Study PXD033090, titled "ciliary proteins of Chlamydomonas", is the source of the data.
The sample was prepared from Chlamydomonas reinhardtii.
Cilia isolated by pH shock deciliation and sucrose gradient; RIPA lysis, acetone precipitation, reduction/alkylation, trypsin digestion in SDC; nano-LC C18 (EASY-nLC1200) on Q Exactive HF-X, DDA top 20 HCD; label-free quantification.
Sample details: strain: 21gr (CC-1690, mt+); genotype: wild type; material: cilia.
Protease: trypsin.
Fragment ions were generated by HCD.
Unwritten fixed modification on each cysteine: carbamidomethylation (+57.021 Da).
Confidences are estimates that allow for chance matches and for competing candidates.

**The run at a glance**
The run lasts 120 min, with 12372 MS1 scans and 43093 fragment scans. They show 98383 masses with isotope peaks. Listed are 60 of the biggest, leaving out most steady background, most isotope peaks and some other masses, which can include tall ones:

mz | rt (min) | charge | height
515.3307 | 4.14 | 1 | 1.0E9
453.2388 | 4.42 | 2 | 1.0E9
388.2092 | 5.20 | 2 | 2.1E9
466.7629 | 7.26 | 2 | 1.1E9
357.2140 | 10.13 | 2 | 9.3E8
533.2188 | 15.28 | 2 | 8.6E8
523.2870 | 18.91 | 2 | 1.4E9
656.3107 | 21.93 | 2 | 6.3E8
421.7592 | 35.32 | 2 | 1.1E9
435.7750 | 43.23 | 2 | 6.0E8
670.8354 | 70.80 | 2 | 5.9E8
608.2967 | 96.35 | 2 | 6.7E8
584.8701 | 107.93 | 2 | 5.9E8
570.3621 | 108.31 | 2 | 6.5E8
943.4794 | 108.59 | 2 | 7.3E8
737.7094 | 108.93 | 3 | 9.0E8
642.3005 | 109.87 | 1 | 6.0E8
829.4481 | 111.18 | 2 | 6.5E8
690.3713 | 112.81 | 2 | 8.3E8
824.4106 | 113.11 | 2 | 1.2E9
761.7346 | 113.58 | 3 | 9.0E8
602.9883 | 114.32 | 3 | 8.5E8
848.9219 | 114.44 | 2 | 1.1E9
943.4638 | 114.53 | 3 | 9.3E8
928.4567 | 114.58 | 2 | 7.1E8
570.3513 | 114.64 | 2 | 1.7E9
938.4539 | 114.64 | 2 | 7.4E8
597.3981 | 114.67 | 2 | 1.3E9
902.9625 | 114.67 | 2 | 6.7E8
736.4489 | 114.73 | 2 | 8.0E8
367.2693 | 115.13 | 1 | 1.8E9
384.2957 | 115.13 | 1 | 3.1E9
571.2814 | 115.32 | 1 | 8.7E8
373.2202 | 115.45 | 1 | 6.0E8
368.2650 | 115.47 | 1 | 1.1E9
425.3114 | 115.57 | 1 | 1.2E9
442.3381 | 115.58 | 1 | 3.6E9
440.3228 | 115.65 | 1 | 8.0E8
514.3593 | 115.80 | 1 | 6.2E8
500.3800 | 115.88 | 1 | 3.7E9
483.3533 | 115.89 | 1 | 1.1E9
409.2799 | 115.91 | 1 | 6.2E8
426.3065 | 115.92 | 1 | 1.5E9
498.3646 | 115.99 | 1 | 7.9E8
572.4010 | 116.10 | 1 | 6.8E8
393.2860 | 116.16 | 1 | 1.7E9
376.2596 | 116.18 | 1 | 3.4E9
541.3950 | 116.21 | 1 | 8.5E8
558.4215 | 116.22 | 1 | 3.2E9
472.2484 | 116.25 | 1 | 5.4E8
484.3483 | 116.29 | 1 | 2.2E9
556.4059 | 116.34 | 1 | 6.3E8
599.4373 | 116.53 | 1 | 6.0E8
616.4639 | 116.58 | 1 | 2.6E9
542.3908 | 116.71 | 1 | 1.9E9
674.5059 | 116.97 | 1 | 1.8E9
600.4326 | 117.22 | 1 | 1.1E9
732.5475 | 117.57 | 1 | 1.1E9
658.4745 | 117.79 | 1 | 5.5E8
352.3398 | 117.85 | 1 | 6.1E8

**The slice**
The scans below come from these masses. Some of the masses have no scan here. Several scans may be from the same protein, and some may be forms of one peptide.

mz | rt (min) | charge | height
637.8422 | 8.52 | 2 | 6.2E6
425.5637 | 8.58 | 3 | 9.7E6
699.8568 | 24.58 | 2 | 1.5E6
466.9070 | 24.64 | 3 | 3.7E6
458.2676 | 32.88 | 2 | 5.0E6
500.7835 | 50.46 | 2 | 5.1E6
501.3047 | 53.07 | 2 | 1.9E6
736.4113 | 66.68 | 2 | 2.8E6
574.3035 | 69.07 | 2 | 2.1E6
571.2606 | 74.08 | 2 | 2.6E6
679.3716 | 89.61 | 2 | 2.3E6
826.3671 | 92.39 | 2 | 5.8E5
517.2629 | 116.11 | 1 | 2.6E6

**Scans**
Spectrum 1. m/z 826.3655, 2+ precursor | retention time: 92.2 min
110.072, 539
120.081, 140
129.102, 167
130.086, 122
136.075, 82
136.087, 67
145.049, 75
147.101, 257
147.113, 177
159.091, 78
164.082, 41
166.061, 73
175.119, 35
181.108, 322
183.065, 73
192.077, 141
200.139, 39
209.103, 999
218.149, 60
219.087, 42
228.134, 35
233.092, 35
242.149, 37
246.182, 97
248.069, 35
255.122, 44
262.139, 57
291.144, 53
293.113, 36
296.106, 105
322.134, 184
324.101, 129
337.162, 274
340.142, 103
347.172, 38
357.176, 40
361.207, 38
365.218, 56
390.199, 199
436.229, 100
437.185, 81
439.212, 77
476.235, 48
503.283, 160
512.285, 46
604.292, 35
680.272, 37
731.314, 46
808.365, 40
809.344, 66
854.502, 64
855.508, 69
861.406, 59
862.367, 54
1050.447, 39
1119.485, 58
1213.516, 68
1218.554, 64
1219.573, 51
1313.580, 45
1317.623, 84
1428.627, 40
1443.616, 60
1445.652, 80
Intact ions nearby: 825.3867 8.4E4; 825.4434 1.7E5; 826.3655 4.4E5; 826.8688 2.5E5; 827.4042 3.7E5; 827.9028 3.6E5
Interpretation: HAMVYEMWQDDVK [99%]
Assigned peaks: immonium H at 110.072, y1-H2O at 129.102, y1-NH3 at 130.086, immonium Y at 136.075, y1 at 147.113, immonium W at 159.091, a2 at 181.108, b2 at 209.103, y2 at 246.182, YE internal at 293.113, b3-H2O at 322.134, b3 at 340.142, y3 at 361.207, b4 at 439.212, y4 at 476.235, y5 at 604.292, b6 at 731.314, b7 at 862.367, y8 at 1050.447, y9 at 1213.516, y11 at 1443.616

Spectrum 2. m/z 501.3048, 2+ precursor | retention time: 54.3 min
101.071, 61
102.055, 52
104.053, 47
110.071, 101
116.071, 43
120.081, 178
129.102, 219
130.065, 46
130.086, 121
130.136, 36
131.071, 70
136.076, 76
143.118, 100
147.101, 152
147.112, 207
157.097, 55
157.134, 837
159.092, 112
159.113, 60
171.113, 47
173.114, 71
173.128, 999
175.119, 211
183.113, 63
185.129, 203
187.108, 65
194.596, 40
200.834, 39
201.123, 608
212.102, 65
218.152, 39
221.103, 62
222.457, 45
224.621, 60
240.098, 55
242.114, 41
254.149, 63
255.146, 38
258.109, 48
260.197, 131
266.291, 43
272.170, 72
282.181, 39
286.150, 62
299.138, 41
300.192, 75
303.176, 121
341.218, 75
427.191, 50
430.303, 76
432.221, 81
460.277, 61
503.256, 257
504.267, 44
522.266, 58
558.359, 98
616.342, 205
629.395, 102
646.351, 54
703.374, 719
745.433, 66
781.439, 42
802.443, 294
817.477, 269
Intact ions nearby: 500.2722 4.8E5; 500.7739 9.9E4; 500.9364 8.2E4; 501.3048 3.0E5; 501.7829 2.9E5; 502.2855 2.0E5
Interpretation: AISTAGAGLLK [90%]
Assigned peaks: y1-H2O at 129.102, y1-NH3 at 130.086, y1 at 147.112, a2 at 157.134, b2 at 185.129, b3-H2O at 254.149, y2 at 260.197, y4 at 430.303, y6 at 558.359, y7 at 629.395, y9 at 817.477
Probable co-eluting peptide: SLVSLAEQR (2+, m/z 501.78): y1 at 175.119, b2 at 201.123, b3 at 300.192, y2 at 303.176, y3 at 432.221, y4 at 503.256, y5 at 616.342, y6 at 703.374, y7 at 802.443

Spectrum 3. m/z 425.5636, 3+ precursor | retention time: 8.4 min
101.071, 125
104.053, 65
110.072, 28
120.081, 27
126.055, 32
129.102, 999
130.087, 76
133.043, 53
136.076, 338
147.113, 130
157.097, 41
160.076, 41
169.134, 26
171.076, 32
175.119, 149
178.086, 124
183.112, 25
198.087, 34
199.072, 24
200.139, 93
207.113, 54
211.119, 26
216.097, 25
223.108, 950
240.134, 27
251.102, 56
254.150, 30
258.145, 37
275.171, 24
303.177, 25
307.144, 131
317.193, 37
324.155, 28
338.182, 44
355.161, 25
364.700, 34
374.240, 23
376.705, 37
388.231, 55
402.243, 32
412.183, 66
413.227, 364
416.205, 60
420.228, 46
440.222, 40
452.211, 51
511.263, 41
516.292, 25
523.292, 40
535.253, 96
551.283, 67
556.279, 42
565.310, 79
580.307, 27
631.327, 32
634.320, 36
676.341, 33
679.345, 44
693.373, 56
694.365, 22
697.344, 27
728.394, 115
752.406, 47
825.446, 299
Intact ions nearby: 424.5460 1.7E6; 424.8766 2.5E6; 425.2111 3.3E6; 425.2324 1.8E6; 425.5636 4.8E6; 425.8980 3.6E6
Interpretation: SYAKPPEQVQK [99%]
Assigned peaks: immonium Q at 101.071, y1-H2O at 129.102, y1-NH3 at 130.087, immonium Y at 136.076, y1 at 147.113, AK internal at 200.139, a2 at 223.108, b2 at 251.102, y2-NH3 at 258.145, y2 at 275.171, PPE internal at 324.155, PEQ internal at 355.161, y6++ at 364.700, y3 at 374.240, y7++ at 413.227, PPEQ internal at 452.211, PPEQV internal at 551.283, b10-NH3++ at 556.279, PPEQVQ internal at 679.345, y6 at 728.394, y7 at 825.446
Probable co-eluting peptide: ARPDAMDGAAAAR (3+, m/z 424.88): y1 at 175.119, y3 at 317.193, y4 at 388.231, b4 at 440.222, b5 at 511.263, y6 at 516.292

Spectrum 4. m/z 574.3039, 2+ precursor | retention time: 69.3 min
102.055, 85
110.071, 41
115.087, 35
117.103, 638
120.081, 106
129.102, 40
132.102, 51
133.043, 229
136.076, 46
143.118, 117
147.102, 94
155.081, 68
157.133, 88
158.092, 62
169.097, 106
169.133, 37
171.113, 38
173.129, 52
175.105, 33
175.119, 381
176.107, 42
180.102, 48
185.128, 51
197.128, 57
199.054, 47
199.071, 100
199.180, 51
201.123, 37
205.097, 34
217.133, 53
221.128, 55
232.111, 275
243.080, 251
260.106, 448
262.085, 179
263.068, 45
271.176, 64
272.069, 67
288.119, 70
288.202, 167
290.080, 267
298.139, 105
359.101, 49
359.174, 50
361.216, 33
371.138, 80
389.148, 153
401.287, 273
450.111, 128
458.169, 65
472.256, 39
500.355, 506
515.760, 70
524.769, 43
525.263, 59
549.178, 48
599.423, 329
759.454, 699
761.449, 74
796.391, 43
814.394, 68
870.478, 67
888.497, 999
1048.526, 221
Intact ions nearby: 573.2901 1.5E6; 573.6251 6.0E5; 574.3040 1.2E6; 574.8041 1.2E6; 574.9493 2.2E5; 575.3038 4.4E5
Interpretation: VCECVVILR [99%]
Assigned peaks: immonium E at 102.055, immonium C(cam) at 133.043, y1-NH3 at 158.092, y1 at 175.119, a2 at 232.111, b2 at 260.106, CE-CO internal at 262.085, y2-NH3 at 271.176, CE-H2O internal at 272.069, y2 at 288.202, CE internal at 290.080, CVV internal at 359.174, b3-H2O at 371.138, b3 at 389.148, y3 at 401.287, CEC internal at 450.111, CVVI internal at 472.256, y4 at 500.355, y8-H2O++ at 515.760, y8++ at 524.769, b4 at 549.178, y5 at 599.423, y6 at 759.454, y7-H2O at 870.478, y7 at 888.497, y8 at 1048.526

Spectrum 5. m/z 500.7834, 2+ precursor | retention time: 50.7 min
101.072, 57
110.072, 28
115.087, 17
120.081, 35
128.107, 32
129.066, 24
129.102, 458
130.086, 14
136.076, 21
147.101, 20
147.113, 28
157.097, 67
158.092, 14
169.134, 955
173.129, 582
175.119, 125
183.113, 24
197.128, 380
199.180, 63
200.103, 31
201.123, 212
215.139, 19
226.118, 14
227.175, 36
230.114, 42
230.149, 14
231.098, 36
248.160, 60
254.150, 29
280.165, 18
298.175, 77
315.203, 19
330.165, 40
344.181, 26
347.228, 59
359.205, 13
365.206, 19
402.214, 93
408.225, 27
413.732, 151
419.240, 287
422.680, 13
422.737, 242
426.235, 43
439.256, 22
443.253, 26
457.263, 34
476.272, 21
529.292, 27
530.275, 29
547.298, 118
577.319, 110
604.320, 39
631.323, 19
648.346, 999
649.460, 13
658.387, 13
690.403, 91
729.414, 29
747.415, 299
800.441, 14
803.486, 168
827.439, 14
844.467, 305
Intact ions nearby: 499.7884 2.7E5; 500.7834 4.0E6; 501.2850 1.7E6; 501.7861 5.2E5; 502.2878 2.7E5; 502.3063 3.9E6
Interpretation: GVPVTQPFR [99%]
Assigned peaks: immonium Q at 101.072, immonium F at 120.081, a2 at 129.102, b2 at 157.097, y1-NH3 at 158.092, VP-CO internal at 169.134, VT-CO internal at 173.129, y1 at 175.119, VT-H2O internal at 183.113, VP internal at 197.128, VT internal at 201.123, QP internal at 226.118, TQ internal at 230.114, b3 at 254.150, PVT-H2O internal at 280.165, PVT internal at 298.175, y6-H2O++ at 365.206, y3-NH3 at 402.214, y7-H2O++ at 413.732, y3 at 419.240, y7++ at 422.737, PVTQ internal at 426.235, y4-H2O at 529.292, y4-NH3 at 530.275, y4 at 547.298, y5-NH3 at 631.323, y5 at 648.346, y6 at 747.415, y7-NH3 at 827.439, y7 at 844.467

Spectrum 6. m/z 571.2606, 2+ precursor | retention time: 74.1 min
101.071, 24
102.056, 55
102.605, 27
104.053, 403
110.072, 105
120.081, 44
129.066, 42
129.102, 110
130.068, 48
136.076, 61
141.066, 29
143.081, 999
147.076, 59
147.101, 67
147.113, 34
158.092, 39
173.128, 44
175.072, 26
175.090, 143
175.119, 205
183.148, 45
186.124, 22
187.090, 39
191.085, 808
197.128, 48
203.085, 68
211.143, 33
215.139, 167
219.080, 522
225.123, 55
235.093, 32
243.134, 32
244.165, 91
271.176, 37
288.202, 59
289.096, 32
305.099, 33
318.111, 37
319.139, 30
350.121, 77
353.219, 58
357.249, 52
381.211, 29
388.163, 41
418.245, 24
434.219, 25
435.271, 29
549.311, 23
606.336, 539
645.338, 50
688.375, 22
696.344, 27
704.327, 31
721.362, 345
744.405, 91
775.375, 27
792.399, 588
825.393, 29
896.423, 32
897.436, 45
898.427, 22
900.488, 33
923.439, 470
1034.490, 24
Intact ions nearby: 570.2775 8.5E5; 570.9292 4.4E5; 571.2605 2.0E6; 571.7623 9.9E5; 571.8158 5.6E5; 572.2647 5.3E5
Interpretation: SMMADGNFLR [99%]
Assigned peaks: immonium M at 104.053, immonium F at 120.081, y1-NH3 at 158.092, MA-CO internal at 175.090, y1 at 175.119, a2 at 191.085, MA internal at 203.085, b2 at 219.080, y2-NH3 at 271.176, y2 at 288.202, MAD internal at 318.111, GNF internal at 319.139, b3 at 350.121, y3-NH3 at 418.245, y3 at 435.271, y4 at 549.311, y5 at 606.336, y6 at 721.362, y7-NH3 at 775.375, y7 at 792.399, y8 at 923.439

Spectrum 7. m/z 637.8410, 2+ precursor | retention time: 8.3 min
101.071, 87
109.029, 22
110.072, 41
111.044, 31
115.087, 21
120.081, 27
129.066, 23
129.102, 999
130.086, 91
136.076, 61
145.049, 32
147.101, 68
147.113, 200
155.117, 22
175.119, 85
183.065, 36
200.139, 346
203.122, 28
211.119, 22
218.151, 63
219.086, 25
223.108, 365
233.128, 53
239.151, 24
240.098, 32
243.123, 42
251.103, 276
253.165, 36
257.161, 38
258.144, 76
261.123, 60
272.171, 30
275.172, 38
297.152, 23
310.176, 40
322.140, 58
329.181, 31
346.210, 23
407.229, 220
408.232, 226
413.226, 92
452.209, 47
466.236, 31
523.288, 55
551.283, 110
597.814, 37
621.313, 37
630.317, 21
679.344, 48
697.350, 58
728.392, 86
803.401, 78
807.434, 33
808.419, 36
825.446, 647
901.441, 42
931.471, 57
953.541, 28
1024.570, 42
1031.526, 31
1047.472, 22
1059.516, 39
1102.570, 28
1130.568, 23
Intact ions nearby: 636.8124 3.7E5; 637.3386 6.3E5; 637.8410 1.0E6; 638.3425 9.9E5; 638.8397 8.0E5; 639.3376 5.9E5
The same neutral mass as scan 3, in a different charge state and at about the same time. Recurring here: that scan's b2, y1, y2, y6, y7 and y7++.
Interpretation: SYAKPPEQVQK [99%]
Assigned peaks: immonium Q at 101.071, y1-H2O at 129.102, y1-NH3 at 130.086, immonium Y at 136.076, y1 at 147.113, a2 at 223.108, b2 at 251.103, y2-H2O at 257.161, y2-NH3 at 258.144, y2 at 275.172, b3 at 322.140, y7++ at 413.226, PPEQV internal at 551.283, PPEQVQ internal at 679.344, y6 at 728.392, y7-H2O at 807.434, y7-NH3 at 808.419, y7 at 825.446, b8 at 901.441, y8 at 953.541, y9 at 1024.570

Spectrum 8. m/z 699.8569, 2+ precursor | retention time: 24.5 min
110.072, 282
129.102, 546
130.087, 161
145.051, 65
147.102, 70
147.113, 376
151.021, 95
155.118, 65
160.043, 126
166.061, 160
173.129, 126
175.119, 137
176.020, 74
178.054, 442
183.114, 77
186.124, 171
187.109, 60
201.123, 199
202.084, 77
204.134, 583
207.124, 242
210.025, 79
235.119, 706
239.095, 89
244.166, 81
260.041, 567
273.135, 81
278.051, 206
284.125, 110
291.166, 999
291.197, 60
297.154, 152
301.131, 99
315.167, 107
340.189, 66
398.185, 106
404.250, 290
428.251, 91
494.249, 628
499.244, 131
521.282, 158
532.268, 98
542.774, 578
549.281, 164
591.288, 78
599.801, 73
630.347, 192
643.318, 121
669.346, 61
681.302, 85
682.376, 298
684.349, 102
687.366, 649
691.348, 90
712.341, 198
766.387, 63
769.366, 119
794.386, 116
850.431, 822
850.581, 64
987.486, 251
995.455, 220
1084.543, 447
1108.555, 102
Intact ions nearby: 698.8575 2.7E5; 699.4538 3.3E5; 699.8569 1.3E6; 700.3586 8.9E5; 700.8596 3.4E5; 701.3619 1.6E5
Interpretation: LSNPHYGPEISGK [99%]
Assigned peaks: immonium H at 110.072, y1-H2O at 129.102, y1-NH3 at 130.087, y1 at 147.113, a2 at 173.129, b2-H2O at 183.114, y2-H2O at 186.124, y2-NH3 at 187.109, b2 at 201.123, SN internal at 202.084, y2 at 204.134, PH-CO internal at 207.124, PH internal at 235.119, HY-CO internal at 273.135, GPE internal at 284.125, y3 at 291.166, b3-H2O at 297.154, HY internal at 301.131, b3 at 315.167, PEI internal at 340.189, PHY internal at 398.185, y4 at 404.250, y9++ at 494.249, a5 at 521.282, y10++ at 542.774, b5 at 549.281, y11-NH3++ at 591.288, y11++ at 599.801, y6 at 630.347, y12++ at 643.318, PHYGPE internal at 681.302, a6 at 684.349, y7 at 687.366, prec-NH3++ at 691.348, b6 at 712.341, b7 at 769.366, y8 at 850.431, y9 at 987.486, b9 at 995.455, y10 at 1084.543, b10 at 1108.555

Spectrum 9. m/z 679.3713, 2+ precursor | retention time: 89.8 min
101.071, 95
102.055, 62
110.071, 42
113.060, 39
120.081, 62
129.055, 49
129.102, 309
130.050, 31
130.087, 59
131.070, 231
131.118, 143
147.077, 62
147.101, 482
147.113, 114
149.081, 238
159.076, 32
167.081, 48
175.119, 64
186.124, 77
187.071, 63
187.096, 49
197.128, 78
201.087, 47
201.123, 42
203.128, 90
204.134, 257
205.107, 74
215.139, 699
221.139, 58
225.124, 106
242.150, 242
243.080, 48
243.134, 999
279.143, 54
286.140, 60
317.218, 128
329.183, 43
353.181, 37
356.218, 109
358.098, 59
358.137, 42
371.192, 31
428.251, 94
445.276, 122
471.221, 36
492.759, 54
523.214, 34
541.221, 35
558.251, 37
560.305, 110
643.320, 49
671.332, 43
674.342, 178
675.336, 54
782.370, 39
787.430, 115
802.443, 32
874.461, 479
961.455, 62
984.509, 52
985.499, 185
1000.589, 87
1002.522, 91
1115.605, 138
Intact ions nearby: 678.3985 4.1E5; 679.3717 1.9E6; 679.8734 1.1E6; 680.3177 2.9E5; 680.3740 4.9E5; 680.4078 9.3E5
Interpretation: LELQSLNDQLGK [99%]
Assigned peaks: immonium Q at 101.071, immonium E at 102.055, y1-H2O at 129.102, y1-NH3 at 130.087, y1 at 147.113, y2-H2O at 186.124, SL internal at 201.123, y2 at 204.134, a2 at 215.139, b2-H2O at 225.124, LQ internal at 242.150, b2 at 243.134, y3 at 317.218, LQS internal at 329.183, ELQ-H2O internal at 353.181, b3 at 356.218, NDQ internal at 358.137, ELQ internal at 371.192, y4-NH3 at 428.251, y4 at 445.276, LNDQ internal at 471.221, y9-H2O++ at 492.759, y5 at 560.305, y6 at 674.342, y7 at 787.430, y8 at 874.461, y9-H2O at 984.509, y9-NH3 at 985.499, y9 at 1002.522, y10 at 1115.605

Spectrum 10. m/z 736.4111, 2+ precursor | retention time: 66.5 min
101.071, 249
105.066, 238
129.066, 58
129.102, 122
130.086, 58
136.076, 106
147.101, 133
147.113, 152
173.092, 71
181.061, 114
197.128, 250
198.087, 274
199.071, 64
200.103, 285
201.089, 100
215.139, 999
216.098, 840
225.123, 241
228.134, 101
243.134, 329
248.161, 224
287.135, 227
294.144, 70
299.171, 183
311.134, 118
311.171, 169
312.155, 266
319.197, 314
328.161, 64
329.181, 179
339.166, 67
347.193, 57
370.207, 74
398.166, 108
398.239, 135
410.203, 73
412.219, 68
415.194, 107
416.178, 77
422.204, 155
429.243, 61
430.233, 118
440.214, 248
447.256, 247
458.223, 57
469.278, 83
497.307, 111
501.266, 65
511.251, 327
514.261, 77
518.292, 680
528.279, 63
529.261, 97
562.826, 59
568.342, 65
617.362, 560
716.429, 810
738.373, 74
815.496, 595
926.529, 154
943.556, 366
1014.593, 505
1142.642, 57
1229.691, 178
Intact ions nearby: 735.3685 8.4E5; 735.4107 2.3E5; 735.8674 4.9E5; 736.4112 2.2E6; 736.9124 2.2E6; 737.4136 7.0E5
Interpretation: ELSQAQVVVAQATK [99%]
Assigned peaks: immonium Q at 101.071, y1-H2O at 129.102, y1-NH3 at 130.086, y1 at 147.113, AT internal at 173.092, SQ-H2O internal at 198.087, QA internal at 200.103, a2 at 215.139, SQ internal at 216.098, b2-H2O at 225.123, QV internal at 228.134, b2 at 243.134, y2 at 248.161, SQA internal at 287.135, AQV internal at 299.171, LSQ-H2O internal at 311.171, b3-H2O at 312.155, y3 at 319.197, QAQ internal at 328.161, LSQ internal at 329.181, VAQA internal at 370.207, AQVV internal at 398.239, SQAQ internal at 415.194, y4-H2O at 429.243, y4-NH3 at 430.233, b4-H2O at 440.214, y4 at 447.256, b4 at 458.223, y5-NH3 at 501.266, b5-H2O at 511.251, y5 at 518.292, b5 at 529.261, y11-H2O++ at 562.826, y6 at 617.362, y7 at 716.429, b7-H2O at 738.373, y8 at 815.496, y9-NH3 at 926.529, y9 at 943.556, y10 at 1014.593, y11 at 1142.642, y12 at 1229.691

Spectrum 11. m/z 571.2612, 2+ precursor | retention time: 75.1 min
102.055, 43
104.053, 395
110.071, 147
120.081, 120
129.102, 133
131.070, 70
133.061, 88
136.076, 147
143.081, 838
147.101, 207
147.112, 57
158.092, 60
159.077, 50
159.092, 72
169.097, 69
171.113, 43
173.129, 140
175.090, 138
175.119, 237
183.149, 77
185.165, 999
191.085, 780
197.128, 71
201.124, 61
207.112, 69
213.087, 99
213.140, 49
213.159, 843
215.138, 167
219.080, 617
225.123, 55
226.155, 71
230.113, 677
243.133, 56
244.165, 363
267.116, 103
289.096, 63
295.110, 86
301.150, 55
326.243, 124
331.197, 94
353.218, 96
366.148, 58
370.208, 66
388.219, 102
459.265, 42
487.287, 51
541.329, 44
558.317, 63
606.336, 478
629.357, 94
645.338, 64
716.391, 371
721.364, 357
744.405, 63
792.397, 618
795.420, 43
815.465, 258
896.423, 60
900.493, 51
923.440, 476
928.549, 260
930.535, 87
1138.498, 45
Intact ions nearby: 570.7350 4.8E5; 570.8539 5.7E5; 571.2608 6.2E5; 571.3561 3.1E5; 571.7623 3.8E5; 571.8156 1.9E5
Same precursor as scan 6. Shared peaks include that scan's b2, y1, y5, y6, y7 and y8.
Interpretation: SMMADGNFLR [99%]
Assigned peaks: immonium M at 104.053, immonium F at 120.081, y1-NH3 at 158.092, y1 at 175.119, a2 at 191.085, b2 at 219.080, y5 at 606.336, y6 at 721.364, y7 at 792.397, y8 at 923.440
Probable co-eluting peptide: IVLVSAAVGSPK (2+, m/z 570.85): y1 at 147.112, b2 at 213.159, y2 at 244.165, b3 at 326.243, y3 at 331.197, y4 at 388.219, y5 at 487.287, y7 at 629.357, y8 at 716.391, y9 at 815.465, y10 at 928.549

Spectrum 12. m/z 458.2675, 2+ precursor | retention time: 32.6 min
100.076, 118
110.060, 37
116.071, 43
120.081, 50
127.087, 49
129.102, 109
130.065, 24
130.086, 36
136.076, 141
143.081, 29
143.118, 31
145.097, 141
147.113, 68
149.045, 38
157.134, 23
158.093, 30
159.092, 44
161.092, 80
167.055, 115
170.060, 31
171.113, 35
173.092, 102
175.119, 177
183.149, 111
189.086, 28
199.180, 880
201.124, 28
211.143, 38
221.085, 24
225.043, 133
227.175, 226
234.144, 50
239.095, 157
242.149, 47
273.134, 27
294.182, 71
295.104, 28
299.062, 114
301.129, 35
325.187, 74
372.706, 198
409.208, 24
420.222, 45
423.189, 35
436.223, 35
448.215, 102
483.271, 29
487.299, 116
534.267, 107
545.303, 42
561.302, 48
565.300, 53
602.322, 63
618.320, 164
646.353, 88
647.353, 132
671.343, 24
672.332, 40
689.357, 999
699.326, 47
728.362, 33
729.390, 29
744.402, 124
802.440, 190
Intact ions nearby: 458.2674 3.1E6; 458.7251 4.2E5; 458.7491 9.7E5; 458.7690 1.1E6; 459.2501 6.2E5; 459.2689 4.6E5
Interpretation: LIAGLGSER [99%]
Assigned peaks: GL-CO internal at 143.118, y1-NH3 at 158.093, GL internal at 171.113, y1 at 175.119, a2 at 199.180, b2 at 227.175, IAG internal at 242.149, y4 at 448.215, y5 at 561.302, y6 at 618.320, y7-H2O at 671.343, y7-NH3 at 672.332, y7 at 689.357, y8 at 802.440

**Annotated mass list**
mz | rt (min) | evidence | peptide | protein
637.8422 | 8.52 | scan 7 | SYAKPPEQVQK | DHC1
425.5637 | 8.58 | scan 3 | SYAKPPEQVQK | DHC1
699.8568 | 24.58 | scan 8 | LSNPHYGPEISGK | DHC1
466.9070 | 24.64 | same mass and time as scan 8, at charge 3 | LSNPHYGPEISGK | DHC1
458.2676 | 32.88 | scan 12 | LIAGLGSER | DHC1
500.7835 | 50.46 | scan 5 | GVPVTQPFR | DHC1
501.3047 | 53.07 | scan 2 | AISTAGAGLLK | DHC1
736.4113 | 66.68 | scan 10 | ELSQAQVVVAQATK | DHC1
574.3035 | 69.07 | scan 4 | VCECVVILR | DHC1
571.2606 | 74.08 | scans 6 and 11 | SMMADGNFLR | DHC1
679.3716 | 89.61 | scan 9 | LELQSLNDQLGK | DHC1
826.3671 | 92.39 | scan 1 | HAMVYEMWQDDVK | DHC1
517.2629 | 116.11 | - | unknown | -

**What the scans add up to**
- Scans 1, 2, 3, 4, 5, 6, 7, 8, 9, 10, 11 and 12: 10 peptides of Dynein-1-alpha heavy chain, flagellar inner arm I1 complex (DHC1, Q9SMH3). These scans cover residues 3208-3221, 3296-3315, 3327-3336, 3372-3382, 3423-3434, 3466-3474, 3514-3526, 3529-3537 and 3674-3686 of its 4625 residues.